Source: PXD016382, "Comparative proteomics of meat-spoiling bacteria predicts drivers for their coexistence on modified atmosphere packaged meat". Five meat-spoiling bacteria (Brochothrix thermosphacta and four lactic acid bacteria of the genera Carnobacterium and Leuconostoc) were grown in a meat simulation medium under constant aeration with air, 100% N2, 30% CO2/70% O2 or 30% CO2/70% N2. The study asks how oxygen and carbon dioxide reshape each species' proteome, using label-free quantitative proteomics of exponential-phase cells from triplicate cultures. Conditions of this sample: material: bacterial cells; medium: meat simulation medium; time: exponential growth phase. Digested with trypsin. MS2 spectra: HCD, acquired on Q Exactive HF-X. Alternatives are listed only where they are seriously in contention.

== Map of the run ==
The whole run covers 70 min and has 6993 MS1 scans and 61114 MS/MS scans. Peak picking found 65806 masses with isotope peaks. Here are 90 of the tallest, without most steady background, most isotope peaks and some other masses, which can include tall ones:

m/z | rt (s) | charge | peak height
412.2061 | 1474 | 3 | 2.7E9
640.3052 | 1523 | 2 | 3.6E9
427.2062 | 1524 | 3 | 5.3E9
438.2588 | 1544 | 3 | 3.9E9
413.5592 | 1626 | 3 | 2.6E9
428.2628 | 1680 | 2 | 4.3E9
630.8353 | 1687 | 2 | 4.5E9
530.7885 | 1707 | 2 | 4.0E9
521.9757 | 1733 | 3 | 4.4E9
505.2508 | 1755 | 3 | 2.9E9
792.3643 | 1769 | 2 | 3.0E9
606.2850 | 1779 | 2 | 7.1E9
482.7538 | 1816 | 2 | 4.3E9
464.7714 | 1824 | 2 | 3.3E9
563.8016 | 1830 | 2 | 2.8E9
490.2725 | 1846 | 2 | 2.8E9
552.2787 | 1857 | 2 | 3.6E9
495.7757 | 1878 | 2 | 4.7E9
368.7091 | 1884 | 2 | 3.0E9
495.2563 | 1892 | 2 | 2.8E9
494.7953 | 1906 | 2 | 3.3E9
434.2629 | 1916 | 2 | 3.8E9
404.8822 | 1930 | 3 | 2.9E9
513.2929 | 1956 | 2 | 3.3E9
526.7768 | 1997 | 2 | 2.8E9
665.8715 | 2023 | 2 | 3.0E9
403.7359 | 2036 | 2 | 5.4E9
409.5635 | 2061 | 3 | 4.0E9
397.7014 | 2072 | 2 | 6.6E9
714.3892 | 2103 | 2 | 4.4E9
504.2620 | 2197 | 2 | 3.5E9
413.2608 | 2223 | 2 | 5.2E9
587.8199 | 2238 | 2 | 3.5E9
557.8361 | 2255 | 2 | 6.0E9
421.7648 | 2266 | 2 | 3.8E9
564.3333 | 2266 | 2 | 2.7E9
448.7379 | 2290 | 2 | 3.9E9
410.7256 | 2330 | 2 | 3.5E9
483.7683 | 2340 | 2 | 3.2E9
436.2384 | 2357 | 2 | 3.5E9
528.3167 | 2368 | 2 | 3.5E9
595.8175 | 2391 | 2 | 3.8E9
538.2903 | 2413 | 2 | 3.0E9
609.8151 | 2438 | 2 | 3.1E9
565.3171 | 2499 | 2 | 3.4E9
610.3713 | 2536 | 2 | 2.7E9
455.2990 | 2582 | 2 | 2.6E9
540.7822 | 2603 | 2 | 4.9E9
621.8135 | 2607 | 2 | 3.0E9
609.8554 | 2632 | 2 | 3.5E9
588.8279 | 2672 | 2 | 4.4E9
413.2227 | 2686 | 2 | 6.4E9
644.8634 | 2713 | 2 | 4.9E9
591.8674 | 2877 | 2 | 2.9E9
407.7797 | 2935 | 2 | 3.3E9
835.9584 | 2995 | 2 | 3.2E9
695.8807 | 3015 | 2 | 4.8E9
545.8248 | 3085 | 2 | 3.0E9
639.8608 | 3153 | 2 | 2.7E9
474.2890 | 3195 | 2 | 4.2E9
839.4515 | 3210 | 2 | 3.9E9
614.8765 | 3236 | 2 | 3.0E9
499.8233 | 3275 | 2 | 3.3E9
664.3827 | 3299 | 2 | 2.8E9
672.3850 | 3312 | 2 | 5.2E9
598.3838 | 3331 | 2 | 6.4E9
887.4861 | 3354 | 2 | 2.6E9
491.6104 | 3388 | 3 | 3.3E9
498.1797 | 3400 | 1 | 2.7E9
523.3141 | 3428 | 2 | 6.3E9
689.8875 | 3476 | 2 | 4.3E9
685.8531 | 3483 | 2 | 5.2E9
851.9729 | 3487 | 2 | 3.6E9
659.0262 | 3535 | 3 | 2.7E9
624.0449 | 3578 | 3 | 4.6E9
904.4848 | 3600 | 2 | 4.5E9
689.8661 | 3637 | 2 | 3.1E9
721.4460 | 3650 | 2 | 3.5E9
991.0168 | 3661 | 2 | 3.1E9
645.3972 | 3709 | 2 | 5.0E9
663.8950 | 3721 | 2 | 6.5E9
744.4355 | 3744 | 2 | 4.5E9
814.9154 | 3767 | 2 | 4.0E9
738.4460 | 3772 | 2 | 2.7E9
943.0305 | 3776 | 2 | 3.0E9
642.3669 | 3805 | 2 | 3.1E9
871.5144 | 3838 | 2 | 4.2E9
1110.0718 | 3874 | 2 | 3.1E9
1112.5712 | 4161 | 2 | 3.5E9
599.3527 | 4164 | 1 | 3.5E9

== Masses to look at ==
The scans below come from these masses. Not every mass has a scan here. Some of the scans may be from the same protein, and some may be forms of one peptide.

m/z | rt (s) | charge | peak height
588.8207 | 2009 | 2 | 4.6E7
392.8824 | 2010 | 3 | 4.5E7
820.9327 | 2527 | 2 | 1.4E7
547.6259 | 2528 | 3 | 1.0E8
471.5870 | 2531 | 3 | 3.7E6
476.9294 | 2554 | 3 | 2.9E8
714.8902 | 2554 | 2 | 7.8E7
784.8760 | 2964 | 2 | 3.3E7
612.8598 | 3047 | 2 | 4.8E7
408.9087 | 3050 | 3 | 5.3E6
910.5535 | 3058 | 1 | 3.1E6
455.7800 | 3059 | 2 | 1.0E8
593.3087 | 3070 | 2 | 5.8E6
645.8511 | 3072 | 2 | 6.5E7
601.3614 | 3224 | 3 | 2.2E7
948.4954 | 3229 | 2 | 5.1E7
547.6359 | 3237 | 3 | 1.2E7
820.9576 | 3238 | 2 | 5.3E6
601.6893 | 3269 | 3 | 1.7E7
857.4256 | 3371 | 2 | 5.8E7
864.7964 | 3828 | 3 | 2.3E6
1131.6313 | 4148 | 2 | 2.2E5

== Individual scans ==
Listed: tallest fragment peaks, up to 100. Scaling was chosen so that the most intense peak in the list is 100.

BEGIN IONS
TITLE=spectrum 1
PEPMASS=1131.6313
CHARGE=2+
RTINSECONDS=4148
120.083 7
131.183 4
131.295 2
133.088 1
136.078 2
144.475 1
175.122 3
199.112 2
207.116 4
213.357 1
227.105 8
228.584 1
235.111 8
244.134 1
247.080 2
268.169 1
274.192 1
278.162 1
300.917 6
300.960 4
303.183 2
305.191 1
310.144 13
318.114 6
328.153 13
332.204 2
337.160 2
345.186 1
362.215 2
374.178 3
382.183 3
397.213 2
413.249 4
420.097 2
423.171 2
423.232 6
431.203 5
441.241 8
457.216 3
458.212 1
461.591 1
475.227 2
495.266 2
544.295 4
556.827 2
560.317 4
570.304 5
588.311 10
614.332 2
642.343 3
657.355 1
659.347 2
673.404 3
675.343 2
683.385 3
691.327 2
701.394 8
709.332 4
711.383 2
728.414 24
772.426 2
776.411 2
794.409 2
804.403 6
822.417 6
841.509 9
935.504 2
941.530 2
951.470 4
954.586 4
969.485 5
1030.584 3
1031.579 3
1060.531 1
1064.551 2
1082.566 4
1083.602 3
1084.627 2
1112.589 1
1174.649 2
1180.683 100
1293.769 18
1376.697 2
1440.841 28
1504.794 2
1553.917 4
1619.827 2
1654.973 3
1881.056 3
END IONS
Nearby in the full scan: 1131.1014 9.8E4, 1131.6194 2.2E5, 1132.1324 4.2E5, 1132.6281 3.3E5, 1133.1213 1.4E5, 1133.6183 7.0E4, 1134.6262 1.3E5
Peptide call: AYFPETIFLPEILPSIQQR
Probability: 0.99
Could also be: none close
Source protein: Ribosomal protein L11 methyltransferase (prmA, A0A7Z8CWZ3)
Fragment matches: 120.08: Imm-F; 136.08: Imm-Y; 175.12: y1; 199.11: internal PE-CO; 207.12: a2; 227.11: internal PE; 235.11: b2; 303.18: y2; 310.14: internal PET-H2O; 328.15: internal PET; 362.22: internal TIF; 374.18: internal FPE; 382.18: b3; 441.24: internal PETI; 475.23: internal FPET; 588.31: internal PETIF; 614.33: y5-NH3; 691.33: b6-H2O; 701.39: internal PETIFL; 709.33: b6; 711.38: y6-NH3; 728.41: y6; 804.40: b7-H2O; 822.42: b7; 841.51: y7; 951.47: b8-H2O; 954.59: y8; 969.49: b8; 1064.55: b9-H2O; 1082.57: b9; 1180.68: y10; 1293.77: y11; 1440.84: y12; 1553.92: y13; 1654.97: y14; 1881.06: y16

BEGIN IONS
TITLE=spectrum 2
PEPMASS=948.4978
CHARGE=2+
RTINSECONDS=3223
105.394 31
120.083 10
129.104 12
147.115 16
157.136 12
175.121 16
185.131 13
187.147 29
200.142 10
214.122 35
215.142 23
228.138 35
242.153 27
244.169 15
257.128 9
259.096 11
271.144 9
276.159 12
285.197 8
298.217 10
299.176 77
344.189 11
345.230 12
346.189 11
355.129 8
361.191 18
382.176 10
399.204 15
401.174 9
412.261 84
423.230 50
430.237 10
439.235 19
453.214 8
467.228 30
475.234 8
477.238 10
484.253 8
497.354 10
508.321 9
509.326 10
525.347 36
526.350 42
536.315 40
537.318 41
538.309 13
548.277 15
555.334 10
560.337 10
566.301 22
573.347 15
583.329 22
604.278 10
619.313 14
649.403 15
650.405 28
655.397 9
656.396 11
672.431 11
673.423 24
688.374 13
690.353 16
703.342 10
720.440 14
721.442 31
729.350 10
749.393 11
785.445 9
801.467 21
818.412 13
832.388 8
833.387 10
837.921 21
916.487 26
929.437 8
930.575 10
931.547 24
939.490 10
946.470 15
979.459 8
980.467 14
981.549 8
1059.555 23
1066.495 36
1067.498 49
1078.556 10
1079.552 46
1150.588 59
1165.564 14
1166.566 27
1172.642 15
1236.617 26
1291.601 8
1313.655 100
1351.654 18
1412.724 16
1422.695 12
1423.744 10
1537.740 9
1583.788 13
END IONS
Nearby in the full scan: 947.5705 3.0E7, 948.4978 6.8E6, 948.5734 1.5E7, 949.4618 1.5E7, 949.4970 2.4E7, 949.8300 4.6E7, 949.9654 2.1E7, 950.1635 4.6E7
Peptide call: ALGAGNVYAYDLDEVAVR
Probability: 0.90
Could also be: none close
Source protein: Ribosomal protein L11 methyltransferase (prmA, A0A7Z8CWZ3)
Fragment matches: 157.14: a2; 175.12: y1; 185.13: b2; 242.15: b3; 271.14: internal GNV; 299.18: internal LGAG; 345.23: y3; 467.23: b6-NH3; 484.25: b6; 555.33: y5-H2O; 566.30: b7-NH3; 573.35: y5; 583.33: b7; 688.37: y6; 916.49: y8; 939.49: precursor-H2O^2+; 1079.55: y9; 1150.59: y10; 1313.66: y11; 1412.72: y12; 1583.79: y14
Probable co-eluting peptide: TLEEGQAVSFEVEEGNR/2 at m/z 947.46, with 215.14: b2; 344.19: b3; 346.19: y3; 475.23: y4; 604.28: y5; 703.34: y6; 729.35: b7; 832.39: y7; 979.46: y8; 1066.50: y9; 1165.56: y10

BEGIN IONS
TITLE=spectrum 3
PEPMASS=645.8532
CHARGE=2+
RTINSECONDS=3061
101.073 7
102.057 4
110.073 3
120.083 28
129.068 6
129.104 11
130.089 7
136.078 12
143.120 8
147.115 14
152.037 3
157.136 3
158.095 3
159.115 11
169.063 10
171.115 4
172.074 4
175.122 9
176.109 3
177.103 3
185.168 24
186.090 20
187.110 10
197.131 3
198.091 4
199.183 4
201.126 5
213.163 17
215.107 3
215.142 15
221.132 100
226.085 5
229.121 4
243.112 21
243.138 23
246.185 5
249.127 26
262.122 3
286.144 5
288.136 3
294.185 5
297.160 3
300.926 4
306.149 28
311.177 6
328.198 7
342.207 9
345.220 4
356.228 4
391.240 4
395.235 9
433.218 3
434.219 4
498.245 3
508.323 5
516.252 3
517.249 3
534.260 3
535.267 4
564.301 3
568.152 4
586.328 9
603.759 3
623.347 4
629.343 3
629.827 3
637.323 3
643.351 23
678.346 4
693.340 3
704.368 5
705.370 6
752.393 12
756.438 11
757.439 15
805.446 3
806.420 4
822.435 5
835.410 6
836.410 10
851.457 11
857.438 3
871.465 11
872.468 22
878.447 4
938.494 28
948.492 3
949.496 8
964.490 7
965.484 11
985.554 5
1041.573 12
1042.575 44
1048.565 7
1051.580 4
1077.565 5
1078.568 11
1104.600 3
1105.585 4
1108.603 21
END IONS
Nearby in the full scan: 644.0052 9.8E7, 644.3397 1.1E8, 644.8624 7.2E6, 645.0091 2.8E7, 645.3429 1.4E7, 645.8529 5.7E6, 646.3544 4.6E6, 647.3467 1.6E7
Peptide call: TFGLDIGPNEVK via the M+1 peak
Probability: 0.99
Could also be: none close
Source protein: Ribosomal protein L11 methyltransferase (prmA, A0A7Z8CWZ3)
Fragment matches: 102.06: Imm-E; 120.08: Imm-F; 129.10: y1-H2O; 130.09: y1-NH3; 147.12: y1; 221.13: a2; 246.19: y2; 249.13: b2; 286.14: internal GLD; 288.14: b3-H2O; 306.15: b3; 342.21: internal LDI; 516.25: b5-H2O; 534.26: b5; 535.27: b5 isotope; 586.33: y5; 629.34: b6-H2O; 643.35: y6; 704.37: b7; 705.37: b7 isotope; 756.44: y7; 757.44: y7 isotope; 871.47: y8; 872.47: y8 isotope; 1041.57: y10; 1042.58: y10 isotope

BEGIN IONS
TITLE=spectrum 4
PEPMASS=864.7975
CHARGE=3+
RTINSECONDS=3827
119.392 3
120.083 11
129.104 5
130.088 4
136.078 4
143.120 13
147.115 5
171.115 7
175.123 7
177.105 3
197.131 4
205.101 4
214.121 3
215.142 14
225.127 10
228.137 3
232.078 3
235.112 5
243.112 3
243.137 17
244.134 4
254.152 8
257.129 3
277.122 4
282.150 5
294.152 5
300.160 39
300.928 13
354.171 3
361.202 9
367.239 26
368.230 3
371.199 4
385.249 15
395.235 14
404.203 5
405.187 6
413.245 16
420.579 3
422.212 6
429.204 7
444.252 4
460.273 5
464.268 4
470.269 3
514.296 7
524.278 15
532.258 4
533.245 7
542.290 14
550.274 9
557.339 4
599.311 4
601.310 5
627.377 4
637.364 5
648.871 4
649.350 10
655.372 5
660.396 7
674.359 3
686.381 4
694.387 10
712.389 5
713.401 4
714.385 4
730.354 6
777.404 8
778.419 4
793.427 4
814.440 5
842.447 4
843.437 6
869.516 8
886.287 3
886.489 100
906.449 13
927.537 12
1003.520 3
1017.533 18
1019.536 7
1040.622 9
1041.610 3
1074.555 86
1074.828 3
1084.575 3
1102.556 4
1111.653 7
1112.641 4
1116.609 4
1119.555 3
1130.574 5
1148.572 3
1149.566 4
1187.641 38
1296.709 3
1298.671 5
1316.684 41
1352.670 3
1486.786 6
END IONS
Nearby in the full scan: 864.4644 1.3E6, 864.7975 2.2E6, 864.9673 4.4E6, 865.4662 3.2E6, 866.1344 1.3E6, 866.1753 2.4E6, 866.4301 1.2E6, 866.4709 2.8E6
Peptide call: KDTVLEQLLAQGFEIEQVQQM(ox)K via the M+1 peak
Probability: 0.99
Could also be: none close
Source protein: Ribosomal protein L11 methyltransferase (prmA, A0A7Z8CWZ3)
Fragment matches: 120.08: Imm-F; 129.10: y1-H2O; 130.09: y1-NH3; 147.12: y1; 244.13: b2; 257.13: internal AQG; 277.12: y2-NH3; 294.15: y2; 371.20: internal LEQ; 404.20: y3-H2O; 405.19: y3-NH3; 422.21: y3; 444.25: b4; 464.27: b8^2+; 470.27: internal VLEQ; 533.25: y4-NH3; 550.27: y4; 557.34: b5; 648.87: b12^2+; 649.35: y5; 686.38: b6; 713.40: b13-H2O^2+; 777.40: y6; 778.42: b14-NH3^2+; 814.44: b7; 842.45: y7-CH4SO; 906.45: y7; 1019.54: y8; 1040.62: b9; 1084.58: y9-CH4SO; 1111.65: b10; 1130.57: y9-H2O; 1148.57: y9; 1149.57: y9 isotope; 1352.67: y11

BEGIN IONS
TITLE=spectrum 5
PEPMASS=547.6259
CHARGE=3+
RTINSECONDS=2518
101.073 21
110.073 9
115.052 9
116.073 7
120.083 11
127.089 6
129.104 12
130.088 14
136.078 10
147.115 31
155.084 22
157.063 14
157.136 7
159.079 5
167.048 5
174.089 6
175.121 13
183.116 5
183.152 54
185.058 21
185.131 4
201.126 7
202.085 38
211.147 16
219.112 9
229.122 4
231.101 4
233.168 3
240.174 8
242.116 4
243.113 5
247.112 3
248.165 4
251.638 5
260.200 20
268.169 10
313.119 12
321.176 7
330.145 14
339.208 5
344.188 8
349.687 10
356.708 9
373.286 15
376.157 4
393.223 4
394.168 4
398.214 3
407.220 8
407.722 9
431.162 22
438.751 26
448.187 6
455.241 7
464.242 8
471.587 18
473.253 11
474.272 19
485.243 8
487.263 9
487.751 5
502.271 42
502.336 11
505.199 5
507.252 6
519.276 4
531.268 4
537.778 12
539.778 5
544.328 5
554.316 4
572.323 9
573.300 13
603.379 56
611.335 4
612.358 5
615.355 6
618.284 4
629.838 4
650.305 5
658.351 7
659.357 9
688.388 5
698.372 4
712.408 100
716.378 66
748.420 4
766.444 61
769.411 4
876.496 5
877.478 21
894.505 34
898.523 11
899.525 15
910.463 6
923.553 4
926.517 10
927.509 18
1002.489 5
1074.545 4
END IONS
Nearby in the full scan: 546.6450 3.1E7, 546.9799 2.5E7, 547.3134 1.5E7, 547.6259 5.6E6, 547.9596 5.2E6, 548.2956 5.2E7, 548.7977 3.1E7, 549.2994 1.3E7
Peptide call: LDPGLAFGTGTHPTTR
Probability: 0.90
Could also be: none close
Source protein: Ribosomal protein L11 methyltransferase (prmA, A0A7Z8CWZ3)
Fragment matches: 110.07: Imm-H; 120.08: Imm-F; 175.12: y1; 201.13: a2; 229.12: b2; 455.24: y9-H2O^2+; 464.24: y9^2+; 471.59: y14^3+; 474.27: y4; 537.78: y10^2+; 573.30: y11^2+; 611.34: y5; 629.84: y12^2+; 658.35: y13^2+; 769.41: y7; 1074.55: y10
Probable co-eluting peptide: RTGASVSGPIPLPTER/3 at m/z 546.65, with 473.25: b5; 502.27: y4; 572.32: b6; 615.36: y5; 659.36: b7; 712.41: y6; 716.38: b8; 926.52: b10

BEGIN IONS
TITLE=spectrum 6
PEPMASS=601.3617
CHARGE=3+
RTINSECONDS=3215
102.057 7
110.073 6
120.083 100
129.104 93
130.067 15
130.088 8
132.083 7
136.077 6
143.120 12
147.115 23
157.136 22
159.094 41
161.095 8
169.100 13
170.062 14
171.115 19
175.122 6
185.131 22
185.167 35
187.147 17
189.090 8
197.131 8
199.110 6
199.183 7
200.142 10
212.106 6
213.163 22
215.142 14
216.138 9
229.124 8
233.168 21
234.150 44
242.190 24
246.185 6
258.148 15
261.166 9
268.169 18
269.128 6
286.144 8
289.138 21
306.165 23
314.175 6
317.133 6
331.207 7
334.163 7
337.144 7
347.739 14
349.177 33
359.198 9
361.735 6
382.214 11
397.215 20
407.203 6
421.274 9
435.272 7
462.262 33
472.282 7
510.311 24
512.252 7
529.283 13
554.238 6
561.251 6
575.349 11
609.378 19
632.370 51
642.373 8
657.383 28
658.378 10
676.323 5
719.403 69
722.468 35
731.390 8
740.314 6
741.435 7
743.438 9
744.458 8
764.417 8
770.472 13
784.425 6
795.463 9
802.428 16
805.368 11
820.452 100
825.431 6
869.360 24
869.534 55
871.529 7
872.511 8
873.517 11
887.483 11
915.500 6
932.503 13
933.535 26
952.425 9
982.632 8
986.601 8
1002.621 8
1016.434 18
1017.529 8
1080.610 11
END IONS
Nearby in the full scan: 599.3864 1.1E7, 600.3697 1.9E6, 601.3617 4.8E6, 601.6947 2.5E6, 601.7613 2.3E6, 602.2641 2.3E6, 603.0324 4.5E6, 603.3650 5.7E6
Peptide call: VLKPNGLFITSGIIDSK
Probability: 0.99
Could also be: none close
Source protein: Ribosomal protein L11 methyltransferase (prmA, A0A7Z8CWZ3)
Fragment matches: 120.08: Imm-F; 129.10: y1-H2O; 130.09: y1-NH3; 143.12: internal GL-CO; 147.12: y1; 161.10: internal TS-CO; 171.12: internal GL; 185.17: a2; 187.15: internal IT-CO; 189.09: internal TS; 197.13: internal IT-H2O; 212.11: internal PN; 213.16: b2; 215.14: internal IT; 216.14: y2-H2O; 233.17: internal LF-CO; 234.15: y2; 242.19: internal LK; 258.15: internal SGI; 261.17: internal LF; 268.17: b5-NH3^2+; 269.13: internal PNG; 349.18: y3; 359.20: internal ITSG; 361.74: b7^2+; 382.21: internal PNGL; 435.27: b8^2+; 462.26: y4; 529.28: internal PNGLF; 575.35: y5; 609.38: b6; 632.37: y6; 642.37: internal PNGLFI; 719.40: y7; 722.47: b7; 795.46: y15^2+; 820.45: y8; 869.53: b8; 933.54: y9; 1080.61: y10

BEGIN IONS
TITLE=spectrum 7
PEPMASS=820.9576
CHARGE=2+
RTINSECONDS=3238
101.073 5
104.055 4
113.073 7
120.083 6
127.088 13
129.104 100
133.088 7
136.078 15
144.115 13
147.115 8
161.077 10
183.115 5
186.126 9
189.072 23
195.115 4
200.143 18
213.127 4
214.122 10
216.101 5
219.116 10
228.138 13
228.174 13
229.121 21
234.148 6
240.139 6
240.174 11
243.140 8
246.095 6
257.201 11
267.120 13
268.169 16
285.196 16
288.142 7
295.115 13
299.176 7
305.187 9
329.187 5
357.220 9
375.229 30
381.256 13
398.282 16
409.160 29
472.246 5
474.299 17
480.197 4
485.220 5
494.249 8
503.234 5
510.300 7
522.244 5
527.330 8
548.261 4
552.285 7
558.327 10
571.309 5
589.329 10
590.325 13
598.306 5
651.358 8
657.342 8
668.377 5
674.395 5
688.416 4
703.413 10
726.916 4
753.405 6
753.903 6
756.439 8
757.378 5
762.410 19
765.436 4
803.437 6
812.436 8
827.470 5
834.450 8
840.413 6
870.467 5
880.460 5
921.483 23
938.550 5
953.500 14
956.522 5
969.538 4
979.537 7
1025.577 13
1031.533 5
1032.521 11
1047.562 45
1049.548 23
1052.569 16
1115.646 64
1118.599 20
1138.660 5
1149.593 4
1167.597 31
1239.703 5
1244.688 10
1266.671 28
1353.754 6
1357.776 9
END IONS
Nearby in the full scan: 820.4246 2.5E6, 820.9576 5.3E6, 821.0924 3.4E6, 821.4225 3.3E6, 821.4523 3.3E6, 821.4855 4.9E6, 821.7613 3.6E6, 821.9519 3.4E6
Peptide call: GMVNTISHLVDVKEV
Probability: 0.90
Could also be: none close
Source protein: Large ribosomal subunit protein uL30 (rpmD, A0A2R7ZU34)
Fragment matches: 104.06: Imm-M; 161.08: a2; 189.07: b2; 229.12: y2-H2O; 288.14: b3; 329.19: internal NTI; 357.22: y3-H2O; 375.23: y3; 472.25: internal DVKE; 474.30: y4; 485.22: b5-H2O; 503.23: b5; 589.33: y5; 598.31: b6-H2O; 668.38: y12-H2O^2+; 726.92: y13^2+; 753.41: b14-H2O^2+; 753.90: b14-H2O^2+ isotope; 762.41: b14^2+; 812.44: precursor-NH3^2+; 840.41: b8; 938.55: y8; 953.50: b9; 1025.58: y9; 1052.57: b10; 1138.66: y10; 1149.59: b11-H2O; 1167.60: b11; 1239.70: y11; 1266.67: b12; 1353.75: y12
Probable co-eluting peptide: AKVETQVAEENNVQSMIDGLASK/3 at m/z 821.09, with 147.12: y1; 200.14: b2; 234.15: y2; 305.19: y3; 590.33: y6; 703.41: y7; 756.44: b7; 827.47: b8; 834.45: y8; 921.48: y9; 956.52: b9; 1049.55: y10

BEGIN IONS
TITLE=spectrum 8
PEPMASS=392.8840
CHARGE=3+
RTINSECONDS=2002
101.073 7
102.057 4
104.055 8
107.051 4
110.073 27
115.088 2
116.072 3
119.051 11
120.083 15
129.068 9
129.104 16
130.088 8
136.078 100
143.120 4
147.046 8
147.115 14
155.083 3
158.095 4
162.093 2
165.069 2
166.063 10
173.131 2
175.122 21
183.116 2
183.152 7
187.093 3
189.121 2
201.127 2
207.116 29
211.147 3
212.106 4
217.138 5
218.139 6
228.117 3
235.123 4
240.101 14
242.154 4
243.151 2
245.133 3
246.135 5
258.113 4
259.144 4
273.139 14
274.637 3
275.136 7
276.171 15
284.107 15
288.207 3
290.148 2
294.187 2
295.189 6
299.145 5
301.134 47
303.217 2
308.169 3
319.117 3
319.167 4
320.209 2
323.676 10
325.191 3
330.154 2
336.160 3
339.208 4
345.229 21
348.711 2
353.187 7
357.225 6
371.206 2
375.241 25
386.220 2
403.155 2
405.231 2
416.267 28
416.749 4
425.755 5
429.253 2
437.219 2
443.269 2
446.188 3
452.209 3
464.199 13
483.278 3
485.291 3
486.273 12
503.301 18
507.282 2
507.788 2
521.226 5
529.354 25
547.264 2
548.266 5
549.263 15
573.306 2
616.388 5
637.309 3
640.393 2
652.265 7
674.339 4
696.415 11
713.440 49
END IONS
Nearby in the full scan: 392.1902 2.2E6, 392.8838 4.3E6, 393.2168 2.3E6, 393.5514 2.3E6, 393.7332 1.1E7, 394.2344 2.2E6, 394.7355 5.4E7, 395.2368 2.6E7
Peptide call: YYHPLQVTR
Probability: 0.99
Could also be: none close
Source protein: Ribosomal protein L11 methyltransferase (prmA, A0A7Z8CWZ3)
Fragment matches: 101.07: Imm-Q; 110.07: Imm-H; 136.08: Imm-Y; 158.10: y1-NH3; 175.12: y1; 243.15: y4-H2O^2+; 259.14: y2-NH3; 276.17: y2; 299.15: a2; 339.21: internal PLQ; 348.71: y6-NH3^2+; 357.23: y6^2+; 375.24: y3; 416.75: y7-H2O^2+; 425.76: y7^2+; 446.19: b3-H2O; 464.20: b3; 485.29: y4-H2O; 486.27: y4-NH3; 503.30: y4; 507.28: y8^2+; 507.79: y8^2+ isotope; 616.39: y5; 674.34: b5; 696.42: y6-NH3; 713.44: y6

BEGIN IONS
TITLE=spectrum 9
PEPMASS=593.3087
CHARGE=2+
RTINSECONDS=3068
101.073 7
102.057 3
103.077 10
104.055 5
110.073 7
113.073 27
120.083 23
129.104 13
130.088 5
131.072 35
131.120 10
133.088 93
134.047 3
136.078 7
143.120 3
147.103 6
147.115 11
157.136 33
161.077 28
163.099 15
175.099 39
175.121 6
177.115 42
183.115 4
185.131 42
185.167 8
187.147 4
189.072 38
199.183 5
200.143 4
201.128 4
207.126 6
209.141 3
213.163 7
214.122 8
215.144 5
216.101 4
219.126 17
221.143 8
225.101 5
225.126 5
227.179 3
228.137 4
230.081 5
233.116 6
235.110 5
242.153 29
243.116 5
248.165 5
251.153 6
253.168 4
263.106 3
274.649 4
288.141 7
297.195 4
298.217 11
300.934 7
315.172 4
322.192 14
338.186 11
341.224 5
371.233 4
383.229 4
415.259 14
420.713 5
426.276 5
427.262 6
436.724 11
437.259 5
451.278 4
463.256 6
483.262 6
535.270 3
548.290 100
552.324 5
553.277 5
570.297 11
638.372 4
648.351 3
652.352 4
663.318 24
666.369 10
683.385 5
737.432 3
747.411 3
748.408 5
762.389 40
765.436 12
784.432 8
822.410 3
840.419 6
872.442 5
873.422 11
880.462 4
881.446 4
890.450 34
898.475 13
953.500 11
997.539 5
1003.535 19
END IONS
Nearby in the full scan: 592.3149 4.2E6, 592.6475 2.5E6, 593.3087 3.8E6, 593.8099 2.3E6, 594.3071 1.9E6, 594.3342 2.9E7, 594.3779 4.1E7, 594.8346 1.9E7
Relative to scan 7, the neutral mass is about 455.30 Da lighter. Recurring here: that scan's b2, b3, b8 and b9. Moved by the same mass: scan 7's y8 to 483.26 (y4 here), y12 to 898.48 (y8 here).
Peptide call: GMVNTISHLVD
Probability: 0.90
Could also be: none close
Source protein: Large ribosomal subunit protein uL30 (rpmD, A0A2R7ZU34)
Fragment matches: 104.06: Imm-M; 110.07: Imm-H; 134.05: y1; 161.08: a2; 189.07: b2; 233.12: y2; 288.14: b3; 420.71: b8^2+; 483.26: y4; 570.30: y5; 683.39: y6; 784.43: y7; 822.41: b8-H2O; 840.42: b8; 880.46: y8-H2O; 881.45: y8-NH3; 898.48: y8; 953.50: b9; 997.54: y9

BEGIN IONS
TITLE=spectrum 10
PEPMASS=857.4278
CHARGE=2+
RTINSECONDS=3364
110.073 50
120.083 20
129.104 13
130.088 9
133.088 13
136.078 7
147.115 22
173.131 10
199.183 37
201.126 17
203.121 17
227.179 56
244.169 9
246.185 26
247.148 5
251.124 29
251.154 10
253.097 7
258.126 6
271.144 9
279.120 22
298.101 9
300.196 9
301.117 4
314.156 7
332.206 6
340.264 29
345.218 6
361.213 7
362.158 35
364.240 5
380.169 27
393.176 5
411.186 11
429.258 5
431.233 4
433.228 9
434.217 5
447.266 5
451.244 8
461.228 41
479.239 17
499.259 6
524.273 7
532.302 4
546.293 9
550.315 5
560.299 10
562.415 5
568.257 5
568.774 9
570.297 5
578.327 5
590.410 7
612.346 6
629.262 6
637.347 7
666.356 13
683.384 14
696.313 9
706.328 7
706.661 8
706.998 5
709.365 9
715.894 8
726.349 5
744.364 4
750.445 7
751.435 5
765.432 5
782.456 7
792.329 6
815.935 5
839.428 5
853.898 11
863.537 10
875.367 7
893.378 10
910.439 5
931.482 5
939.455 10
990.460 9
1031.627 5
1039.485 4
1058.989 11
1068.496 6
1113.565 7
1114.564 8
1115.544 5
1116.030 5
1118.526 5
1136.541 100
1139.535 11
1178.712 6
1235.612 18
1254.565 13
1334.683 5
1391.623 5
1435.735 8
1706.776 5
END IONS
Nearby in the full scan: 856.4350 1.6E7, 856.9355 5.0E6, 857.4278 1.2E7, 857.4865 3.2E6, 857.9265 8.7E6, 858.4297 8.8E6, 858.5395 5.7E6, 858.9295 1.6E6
Peptide call: FMTVVPSWEEYTPK
Probability: 0.99
Could also be: none close
Source protein: Ribosomal protein L11 methyltransferase (prmA, A0A7Z8CWZ3)
Fragment matches: 120.08: Imm-F; 129.10: y1-H2O; 130.09: y1-NH3; 136.08: Imm-Y; 147.12: y1; 244.17: y2; 251.12: a2; 279.12: b2; 300.20: internal TVV; 345.22: y3; 362.16: b3-H2O; 380.17: b3; 451.24: a4; 461.23: b4-H2O; 479.24: b4; 560.30: b5-H2O; 568.77: y9^2+; 629.26: internal PSWEE; 709.37: y12-H2O^2+; 792.33: internal PSWEEY; 1039.49: y8; 1118.53: y9-H2O; 1136.54: y9; 1235.61: y10; 1334.68: y11; 1435.74: y12

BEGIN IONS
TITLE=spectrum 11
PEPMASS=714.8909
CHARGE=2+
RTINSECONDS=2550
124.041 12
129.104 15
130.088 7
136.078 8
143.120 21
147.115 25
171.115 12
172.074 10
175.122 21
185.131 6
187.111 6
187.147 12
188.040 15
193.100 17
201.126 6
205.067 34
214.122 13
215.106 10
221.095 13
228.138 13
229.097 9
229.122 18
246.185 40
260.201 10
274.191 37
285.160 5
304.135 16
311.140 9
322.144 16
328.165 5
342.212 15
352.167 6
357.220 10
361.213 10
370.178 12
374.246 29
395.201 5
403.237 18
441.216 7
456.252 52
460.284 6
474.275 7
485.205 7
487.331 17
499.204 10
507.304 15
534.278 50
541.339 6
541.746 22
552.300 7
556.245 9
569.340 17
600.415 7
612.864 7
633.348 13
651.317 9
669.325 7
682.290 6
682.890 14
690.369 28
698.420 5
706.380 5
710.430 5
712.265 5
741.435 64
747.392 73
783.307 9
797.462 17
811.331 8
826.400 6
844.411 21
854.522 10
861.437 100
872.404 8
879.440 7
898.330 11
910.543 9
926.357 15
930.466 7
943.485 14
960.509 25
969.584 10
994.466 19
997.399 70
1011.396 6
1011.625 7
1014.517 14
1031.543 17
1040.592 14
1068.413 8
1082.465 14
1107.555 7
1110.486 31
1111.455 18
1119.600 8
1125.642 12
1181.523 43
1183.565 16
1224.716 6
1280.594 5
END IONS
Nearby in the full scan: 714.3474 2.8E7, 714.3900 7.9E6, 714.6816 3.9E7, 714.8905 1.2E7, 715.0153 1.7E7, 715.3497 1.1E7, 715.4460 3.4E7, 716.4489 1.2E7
Peptide call: GM(ox)VNTISHLVDVK
Probability: 0.90
Could also be: none close
Source protein: Large ribosomal subunit protein uL30 (rpmD, A0A2R7ZU34)
Fragment matches: 129.10: y1-H2O; 130.09: y1-NH3; 147.12: y1; 205.07: b2; 246.19: y2; 304.14: b3; 361.21: y3; 460.28: y4; 612.86: y11^2+; 682.89: precursor-CH4SO^2+; 706.38: precursor-NH3^2+; 710.43: y6; 797.46: y7; 910.54: y8; 1119.60: b11-CH4SO; 1125.64: y10; 1224.72: y11
Probable co-eluting peptide: VDSENHEDAIAVNGGVMEVR/3 at m/z 714.35, with 175.12: y1; 215.11: b2; 274.19: y2; 403.24: y3; 534.28: y4; 633.35: y5; 682.29: b6; 690.37: y6; 747.39: y7; 811.33: b7; 861.44: y8; 926.36: b8; 960.51: y9; 997.40: b9; 1031.54: y10; 1110.49: b10; 1181.52: b11; 1280.59: b12

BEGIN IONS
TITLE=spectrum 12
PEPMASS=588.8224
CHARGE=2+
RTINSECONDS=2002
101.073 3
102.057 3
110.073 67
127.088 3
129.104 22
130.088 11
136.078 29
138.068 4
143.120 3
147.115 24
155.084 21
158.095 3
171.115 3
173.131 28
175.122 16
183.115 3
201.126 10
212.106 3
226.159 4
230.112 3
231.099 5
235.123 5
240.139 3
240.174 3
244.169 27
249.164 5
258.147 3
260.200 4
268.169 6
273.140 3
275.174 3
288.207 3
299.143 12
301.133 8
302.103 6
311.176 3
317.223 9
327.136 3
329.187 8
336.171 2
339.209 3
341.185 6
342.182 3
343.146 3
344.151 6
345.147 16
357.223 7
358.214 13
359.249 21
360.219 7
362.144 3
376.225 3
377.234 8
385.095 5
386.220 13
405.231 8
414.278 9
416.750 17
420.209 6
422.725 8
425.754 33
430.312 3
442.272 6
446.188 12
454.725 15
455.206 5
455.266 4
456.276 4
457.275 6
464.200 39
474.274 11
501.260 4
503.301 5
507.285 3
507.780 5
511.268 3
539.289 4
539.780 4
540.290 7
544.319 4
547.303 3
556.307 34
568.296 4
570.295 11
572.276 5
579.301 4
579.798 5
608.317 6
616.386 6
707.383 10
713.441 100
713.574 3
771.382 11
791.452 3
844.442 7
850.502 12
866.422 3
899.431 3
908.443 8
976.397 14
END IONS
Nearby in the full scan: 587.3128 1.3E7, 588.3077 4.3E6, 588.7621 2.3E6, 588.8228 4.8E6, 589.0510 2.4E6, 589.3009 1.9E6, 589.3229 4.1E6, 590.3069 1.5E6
The same neutral mass as scan 8, at another charge and at about the same time. Shared peaks include that scan's b3, y1, y4, y5, y6, y6^2+, y7^2+ and y8^2+.
Peptide call: YYHPLQVTR
Probability: 0.99
Could also be: none close
Source protein: Ribosomal protein L11 methyltransferase (prmA, A0A7Z8CWZ3)
Fragment matches: 101.07: Imm-Q; 110.07: Imm-H; 136.08: Imm-Y; 158.10: y1-NH3; 175.12: y1; 299.14: a2; 311.18: internal QVT-H2O; 327.14: b2; 329.19: internal QVT; 339.21: internal PLQ; 357.22: y6^2+; 358.21: y3-NH3; 416.75: y7-H2O^2+; 425.75: y7^2+; 442.27: internal LQVT; 446.19: b3-H2O; 464.20: b3; 503.30: y4; 507.29: y8^2+; 616.39: y5; 713.44: y6; 850.50: y7

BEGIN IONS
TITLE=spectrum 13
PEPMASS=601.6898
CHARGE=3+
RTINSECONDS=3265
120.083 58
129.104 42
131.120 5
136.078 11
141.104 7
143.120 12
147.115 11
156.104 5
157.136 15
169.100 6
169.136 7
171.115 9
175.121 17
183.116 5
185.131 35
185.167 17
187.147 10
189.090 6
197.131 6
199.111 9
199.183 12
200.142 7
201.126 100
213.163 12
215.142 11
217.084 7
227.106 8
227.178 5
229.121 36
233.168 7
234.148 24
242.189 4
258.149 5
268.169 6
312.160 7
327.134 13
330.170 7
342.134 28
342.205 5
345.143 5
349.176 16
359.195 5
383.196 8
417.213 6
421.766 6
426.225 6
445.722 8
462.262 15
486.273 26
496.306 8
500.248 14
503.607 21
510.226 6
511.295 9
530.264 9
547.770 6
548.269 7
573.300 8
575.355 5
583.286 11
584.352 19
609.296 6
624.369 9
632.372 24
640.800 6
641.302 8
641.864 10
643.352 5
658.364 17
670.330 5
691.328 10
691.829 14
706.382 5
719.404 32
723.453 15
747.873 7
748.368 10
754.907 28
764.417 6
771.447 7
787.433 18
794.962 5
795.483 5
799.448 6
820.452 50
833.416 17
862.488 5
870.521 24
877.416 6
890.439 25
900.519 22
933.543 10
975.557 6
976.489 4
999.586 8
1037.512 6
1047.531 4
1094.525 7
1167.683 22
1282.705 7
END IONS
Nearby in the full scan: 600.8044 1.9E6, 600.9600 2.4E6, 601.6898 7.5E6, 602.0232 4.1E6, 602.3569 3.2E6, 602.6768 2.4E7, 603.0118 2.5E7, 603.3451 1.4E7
Against scan 6, the neutral mass is about 0.98 Da heavier. The peaks in common include scan 6's y1, y2, y3, y4, y6, y7, y8 and y9. Moved by the same mass: that scan's b7 to 723.45, b8 to 870.52.
Peptide call: VLKPN(deam)GLFITSGIIDSK
Probability: 0.90
Could also be: none close
Source protein: Ribosomal protein L11 methyltransferase (prmA, A0A7Z8CWZ3)
Fragment matches: 120.08: Imm-F; 129.10: y1-H2O; 147.12: y1; 185.17: a2; 213.16: b2; 234.15: y2; 258.15: internal SGI; 268.17: b5-H2O^2+; 342.21: internal IID; 349.18: y3; 359.20: internal ITSG; 383.20: internal PN(deam)GL; 462.26: y4; 530.26: internal PN(deam)GLF; 632.37: y6; 643.35: internal PN(deam)GLFI; 719.40: y7; 723.45: b7; 787.43: y15-NH3^2+; 820.45: y8; 870.52: b8; 933.54: y9

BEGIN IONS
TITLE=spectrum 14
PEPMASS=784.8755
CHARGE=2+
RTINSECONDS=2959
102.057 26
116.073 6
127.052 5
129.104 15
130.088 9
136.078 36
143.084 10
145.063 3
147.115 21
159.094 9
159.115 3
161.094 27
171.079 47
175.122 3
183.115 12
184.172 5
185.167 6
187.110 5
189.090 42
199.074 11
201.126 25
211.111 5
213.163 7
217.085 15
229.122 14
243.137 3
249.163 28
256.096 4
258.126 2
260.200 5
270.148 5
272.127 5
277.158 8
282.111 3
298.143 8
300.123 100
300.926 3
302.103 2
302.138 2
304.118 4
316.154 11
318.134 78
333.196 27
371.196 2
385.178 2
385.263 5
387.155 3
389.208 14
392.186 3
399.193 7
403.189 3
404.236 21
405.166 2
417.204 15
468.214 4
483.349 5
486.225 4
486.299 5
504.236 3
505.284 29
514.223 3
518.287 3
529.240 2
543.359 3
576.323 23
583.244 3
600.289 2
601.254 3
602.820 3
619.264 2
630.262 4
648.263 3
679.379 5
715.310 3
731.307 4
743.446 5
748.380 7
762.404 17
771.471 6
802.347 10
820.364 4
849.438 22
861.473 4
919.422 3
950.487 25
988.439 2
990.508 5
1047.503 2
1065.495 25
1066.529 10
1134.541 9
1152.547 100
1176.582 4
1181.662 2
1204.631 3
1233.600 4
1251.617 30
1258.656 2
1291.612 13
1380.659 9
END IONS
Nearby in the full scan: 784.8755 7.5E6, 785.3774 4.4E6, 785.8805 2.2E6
Peptide call: TSEVSDTSWATAWK
Probability: 0.99
Could also be: none close
Source protein: Ribosomal protein L11 methyltransferase (prmA, A0A7Z8CWZ3)
Fragment matches: 102.06: Imm-E; 129.10: y1-H2O; 130.09: y1-NH3; 147.12: y1; 159.09: Imm-W; 159.12: internal VS-CO; 161.09: a2; 171.08: b2-H2O; 187.11: internal VS; 189.09: b2; 199.07: internal SE-H2O; 201.13: internal EV-CO; 211.11: internal EV-H2O; 217.09: internal SE; 229.12: internal EV; 258.13: internal WA; 298.14: internal SEV-H2O; 300.12: b3-H2O; 302.14: internal VSD; 304.12: internal SDT; 316.15: internal SEV; 318.13: b3; 333.20: y2; 389.21: a4; 399.19: b4-H2O; 403.19: internal SEVS; 404.24: y3; 417.20: b4; 486.23: b5-H2O; 504.24: b5; 505.28: y4; 576.32: y5; 601.25: b6-H2O; 619.26: b6; 762.40: y6; 849.44: y7; 950.49: y8; 1047.50: y9-H2O; 1134.54: y10-H2O; 1152.55: y10; 1233.60: y11-H2O; 1251.62: y11; 1380.66: y12

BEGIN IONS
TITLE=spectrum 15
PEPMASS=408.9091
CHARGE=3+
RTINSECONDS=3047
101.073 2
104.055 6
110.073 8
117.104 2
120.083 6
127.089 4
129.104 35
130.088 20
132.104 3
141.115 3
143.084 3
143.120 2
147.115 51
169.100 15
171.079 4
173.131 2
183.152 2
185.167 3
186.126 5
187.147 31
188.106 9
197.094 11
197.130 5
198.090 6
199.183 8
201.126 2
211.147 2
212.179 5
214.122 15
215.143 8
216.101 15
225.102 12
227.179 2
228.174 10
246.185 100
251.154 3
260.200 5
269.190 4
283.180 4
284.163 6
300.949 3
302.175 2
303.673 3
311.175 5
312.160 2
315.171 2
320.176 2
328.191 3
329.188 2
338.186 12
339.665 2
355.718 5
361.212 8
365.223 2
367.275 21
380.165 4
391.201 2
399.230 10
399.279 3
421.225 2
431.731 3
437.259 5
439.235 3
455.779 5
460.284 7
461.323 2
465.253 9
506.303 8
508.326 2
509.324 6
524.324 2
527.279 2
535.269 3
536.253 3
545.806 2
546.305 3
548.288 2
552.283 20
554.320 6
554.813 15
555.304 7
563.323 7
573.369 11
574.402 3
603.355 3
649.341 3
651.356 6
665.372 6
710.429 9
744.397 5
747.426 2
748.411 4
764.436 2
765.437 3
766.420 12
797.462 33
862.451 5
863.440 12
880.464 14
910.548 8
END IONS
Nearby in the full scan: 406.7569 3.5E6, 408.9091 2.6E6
Relative to scan 11, this peptide measures about 204.06 Da lighter. Shared peaks include that scan's y1, y2, y3, y4, y6, y7 and y8.
Peptide call: VNTISHLVDVK
Probability: 0.99
Could also be: none close
Source protein: Large ribosomal subunit protein uL30 (rpmD, A0A2R7ZU34)
Fragment matches: 110.07: Imm-H; 129.10: y1-H2O; 130.09: y1-NH3; 147.12: y1; 173.13: internal IS-CO; 186.13: a2; 187.15: internal TI-CO; 188.11: internal NT-CO; 197.09: b2-NH3; 197.13: internal TI-H2O; 198.09: internal NT-H2O; 201.13: internal IS; 214.12: b2; 215.14: internal TI; 216.10: internal NT; 225.10: internal SH; 228.17: y2-H2O; 246.19: y2; 251.15: internal HL; 284.16: internal TIS-H2O; 302.18: internal TIS; 311.18: internal NTI-H2O; 315.17: b3; 320.18: internal ISH-H2O; 328.19: internal LVD; 329.19: internal NTI; 338.19: internal ISH; 355.72: y6^2+; 361.21: y3; 437.26: internal SHLV; 439.24: internal TISH; 455.78: y8^2+; 460.28: y4; 465.25: internal HLVD; 506.30: y9^2+; 554.32: y10-H2O^2+; 554.81: y10-NH3^2+; 563.32: y10^2+; 573.37: y5; 710.43: y6; 747.43: b7-H2O; 748.41: b7-NH3; 765.44: b7; 797.46: y7; 910.55: y8

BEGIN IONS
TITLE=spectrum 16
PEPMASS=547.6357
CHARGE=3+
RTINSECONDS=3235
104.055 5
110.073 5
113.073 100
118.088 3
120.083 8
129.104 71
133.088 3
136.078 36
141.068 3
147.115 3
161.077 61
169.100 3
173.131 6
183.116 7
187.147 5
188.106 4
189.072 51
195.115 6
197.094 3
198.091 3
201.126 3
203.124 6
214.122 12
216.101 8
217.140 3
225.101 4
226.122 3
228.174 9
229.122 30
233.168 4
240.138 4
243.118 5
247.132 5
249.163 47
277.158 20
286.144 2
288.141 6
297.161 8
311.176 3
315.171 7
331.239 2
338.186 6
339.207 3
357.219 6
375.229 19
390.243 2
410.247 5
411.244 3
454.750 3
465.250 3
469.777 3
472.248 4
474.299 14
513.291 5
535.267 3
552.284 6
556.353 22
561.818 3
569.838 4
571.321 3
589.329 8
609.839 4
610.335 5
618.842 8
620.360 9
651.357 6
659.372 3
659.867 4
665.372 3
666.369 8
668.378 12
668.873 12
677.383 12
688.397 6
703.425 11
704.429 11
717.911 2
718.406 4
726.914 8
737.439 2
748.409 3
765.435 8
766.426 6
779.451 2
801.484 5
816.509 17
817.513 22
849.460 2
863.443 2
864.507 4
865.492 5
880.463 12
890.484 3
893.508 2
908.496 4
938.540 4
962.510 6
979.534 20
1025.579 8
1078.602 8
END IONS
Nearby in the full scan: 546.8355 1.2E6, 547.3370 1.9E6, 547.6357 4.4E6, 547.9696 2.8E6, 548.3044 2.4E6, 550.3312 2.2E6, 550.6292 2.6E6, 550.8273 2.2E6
Same neutral mass as scan 7, in a different charge state and at about the same time. Shared peaks include scan 7's b2, b3, y3, y4, y5, y8, y9 and y13^2+.
Peptide call: GMVNTISHLVDVKEV
Probability: 0.99
Could also be: none close
Source protein: Large ribosomal subunit protein uL30 (rpmD, A0A2R7ZU34)
Fragment matches: 104.06: Imm-M; 110.07: Imm-H; 118.09: y1; 161.08: a2; 189.07: b2; 229.12: y2-H2O; 247.13: y2; 288.14: b3; 297.16: internal VNT-H2O; 315.17: internal VNT; 338.19: internal ISH; 357.22: y3-H2O; 375.23: y3; 465.25: internal HLVD; 469.78: y8^2+; 472.25: internal DVKE; 474.30: y4; 513.29: y9^2+; 569.84: y10^2+; 571.32: y5-H2O; 589.33: y5; 620.36: y11^2+; 668.38: y12-H2O^2+; 668.87: y12-NH3^2+; 677.38: y12^2+; 688.40: y6; 717.91: y13-H2O^2+; 718.41: y13-NH3^2+; 726.91: y13^2+; 801.48: y7; 938.54: y8; 1025.58: y9
Probable co-eluting peptide: YIIFPQALK/2 at m/z 546.83, with 147.12: y1; 277.16: b2; 331.24: y3; 390.24: b3; 556.35: y5; 703.43: y6; 816.51: y7

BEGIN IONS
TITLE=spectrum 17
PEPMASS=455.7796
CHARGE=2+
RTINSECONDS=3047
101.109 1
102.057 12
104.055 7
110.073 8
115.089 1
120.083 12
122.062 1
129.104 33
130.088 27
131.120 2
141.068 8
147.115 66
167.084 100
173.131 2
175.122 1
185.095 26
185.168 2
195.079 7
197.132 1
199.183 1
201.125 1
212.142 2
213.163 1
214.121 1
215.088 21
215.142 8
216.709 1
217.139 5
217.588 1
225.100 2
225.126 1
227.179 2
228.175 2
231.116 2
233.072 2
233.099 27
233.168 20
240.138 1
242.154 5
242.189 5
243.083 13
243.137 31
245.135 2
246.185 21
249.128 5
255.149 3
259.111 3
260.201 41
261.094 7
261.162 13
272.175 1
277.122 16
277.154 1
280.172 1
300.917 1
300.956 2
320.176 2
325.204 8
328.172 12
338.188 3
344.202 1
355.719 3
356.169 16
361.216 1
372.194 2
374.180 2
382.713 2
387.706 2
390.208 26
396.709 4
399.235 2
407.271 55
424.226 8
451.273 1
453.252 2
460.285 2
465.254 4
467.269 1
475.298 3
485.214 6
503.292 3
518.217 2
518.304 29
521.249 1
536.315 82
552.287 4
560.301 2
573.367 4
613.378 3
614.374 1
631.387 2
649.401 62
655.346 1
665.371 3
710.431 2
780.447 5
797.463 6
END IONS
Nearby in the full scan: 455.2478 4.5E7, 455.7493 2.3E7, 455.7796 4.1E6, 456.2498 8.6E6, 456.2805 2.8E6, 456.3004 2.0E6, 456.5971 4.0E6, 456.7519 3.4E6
Against scan 15, this peptide measures about 314.16 Da lighter. Shared peaks include that scan's y1, y2, y3, y4, y5, y6, y6^2+ and y7. Moved by the same mass: scan 15's b7 to 451.27 (b4 here).
Peptide call: ISHLVDVK
Probability: 0.99
Could also be: none close
Source protein: Large ribosomal subunit protein uL30 (rpmD, A0A2R7ZU34)
Fragment matches: 101.11: Imm-K; 110.07: Imm-H; 129.10: y1-H2O; 130.09: y1-NH3; 147.12: y1; 173.13: a2; 201.13: b2; 228.18: y2-H2O; 246.19: y2; 320.18: b3-H2O; 338.19: b3; 355.72: y6^2+; 361.22: y3; 399.24: y7^2+; 451.27: b4; 460.29: y4; 573.37: y5; 665.37: b6; 710.43: y6; 780.45: y7-NH3; 797.46: y7

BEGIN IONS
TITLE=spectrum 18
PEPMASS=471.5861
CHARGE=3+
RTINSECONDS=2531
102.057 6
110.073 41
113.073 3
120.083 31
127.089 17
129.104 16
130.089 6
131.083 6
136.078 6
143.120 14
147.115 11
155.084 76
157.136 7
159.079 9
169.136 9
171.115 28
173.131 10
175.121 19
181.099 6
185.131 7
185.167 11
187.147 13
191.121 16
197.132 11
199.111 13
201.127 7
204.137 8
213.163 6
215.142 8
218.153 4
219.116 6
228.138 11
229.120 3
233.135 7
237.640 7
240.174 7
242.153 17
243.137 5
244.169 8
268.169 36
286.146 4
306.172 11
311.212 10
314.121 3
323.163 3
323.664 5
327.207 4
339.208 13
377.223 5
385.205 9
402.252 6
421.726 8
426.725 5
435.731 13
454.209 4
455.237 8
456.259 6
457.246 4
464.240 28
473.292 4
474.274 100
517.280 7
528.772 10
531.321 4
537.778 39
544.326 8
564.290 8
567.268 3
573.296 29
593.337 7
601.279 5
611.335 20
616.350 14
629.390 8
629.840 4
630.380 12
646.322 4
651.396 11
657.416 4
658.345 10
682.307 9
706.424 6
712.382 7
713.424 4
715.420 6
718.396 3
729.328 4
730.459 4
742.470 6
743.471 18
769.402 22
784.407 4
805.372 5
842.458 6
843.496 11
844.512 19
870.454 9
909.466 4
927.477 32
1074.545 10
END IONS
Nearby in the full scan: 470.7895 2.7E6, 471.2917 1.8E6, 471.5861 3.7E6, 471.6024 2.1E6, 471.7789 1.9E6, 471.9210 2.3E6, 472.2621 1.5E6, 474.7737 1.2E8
Relative to scan 5, the neutral mass is about 228.12 Da lighter. The peaks in common include scan 5's y5, y7, y9^2+, y10, y10^2+, y11^2+, y12^2+ and y13^2+.
Peptide call: PGLAFGTGTHPTTR
Probability: 0.99
Could also be: none close
Source protein: Ribosomal protein L11 methyltransferase (prmA, A0A7Z8CWZ3)
Fragment matches: 110.07: Imm-H; 120.08: Imm-F; 127.09: a2; 131.08: internal GT-CO; 143.12: internal GL-CO; 155.08: b2; 157.14: internal LA-CO; 159.08: internal GT; 171.12: internal GL; 175.12: y1; 181.10: internal PT-H2O; 185.13: internal LA; 191.12: internal AF-CO; 199.11: internal PT; 219.12: internal AF; 237.64: y4^2+; 240.17: a3; 242.15: internal GLA; 268.17: b3; 306.17: y5^2+; 311.21: a4; 339.21: b4; 377.22: y3; 385.21: y7^2+; 426.73: y8-H2O^2+; 435.73: y8^2+; 455.24: y9-H2O^2+; 456.26: y4-H2O; 457.25: y4-NH3; 464.24: y9^2+; 474.27: y4; 528.77: y10-H2O^2+; 537.78: y10^2+; 564.29: y11-H2O^2+; 573.30: y11^2+; 611.34: y5; 629.84: y12^2+; 658.35: y13^2+; 712.38: y6; 769.40: y7; 784.41: b9-H2O; 870.45: y8; 909.47: y9-H2O; 927.48: y9; 1074.55: y10

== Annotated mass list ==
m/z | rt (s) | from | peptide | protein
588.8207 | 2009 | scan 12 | YYHPLQVTR | prmA
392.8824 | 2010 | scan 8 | YYHPLQVTR | prmA
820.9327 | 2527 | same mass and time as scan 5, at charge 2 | LDPGLAFGTGTHPTTR | prmA
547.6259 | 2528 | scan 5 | LDPGLAFGTGTHPTTR | prmA
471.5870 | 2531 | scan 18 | PGLAFGTGTHPTTR | prmA
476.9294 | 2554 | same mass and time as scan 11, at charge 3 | GM(ox)VNTISHLVDVK | rpmD
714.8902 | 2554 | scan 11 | GM(ox)VNTISHLVDVK | rpmD
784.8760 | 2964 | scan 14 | TSEVSDTSWATAWK | prmA
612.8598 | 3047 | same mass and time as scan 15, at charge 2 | VNTISHLVDVK | rpmD
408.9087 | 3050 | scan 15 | VNTISHLVDVK | rpmD
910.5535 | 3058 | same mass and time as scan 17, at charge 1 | ISHLVDVK | rpmD
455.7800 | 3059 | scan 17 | ISHLVDVK | rpmD
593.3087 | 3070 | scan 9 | GMVNTISHLVD | rpmD
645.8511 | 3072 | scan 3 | TFGLDIGPNEVK via the M+1 peak | prmA
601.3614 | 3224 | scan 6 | VLKPNGLFITSGIIDSK | prmA
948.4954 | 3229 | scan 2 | ALGAGNVYAYDLDEVAVR | prmA
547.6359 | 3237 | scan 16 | GMVNTISHLVDVKEV | rpmD
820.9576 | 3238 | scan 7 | GMVNTISHLVDVKEV | rpmD
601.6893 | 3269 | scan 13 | VLKPN(deam)GLFITSGIIDSK | prmA
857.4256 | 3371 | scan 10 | FMTVVPSWEEYTPK | prmA
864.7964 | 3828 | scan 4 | KDTVLEQLLAQGFEIEQVQQM(ox)K via the M+1 peak | prmA
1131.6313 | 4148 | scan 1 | AYFPETIFLPEILPSIQQR | prmA

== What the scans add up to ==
- Scans 1, 2, 3, 4, 5, 6, 8, 10, 12, 13, 14 and 18: 10 peptides of Ribosomal protein L11 methyltransferase (prmA, A0A7Z8CWZ3). These scans cover residues 66-84, 90-115, 117-139, 148-163, 195-212 and 264-302 of its 316 residues.
- Scans 7, 9, 11, 15, 16 and 17: 5 peptides of Large ribosomal subunit protein uL30 (rpmD, A0A2R7ZU34). These scans cover residues 45-59 of its 59 residues.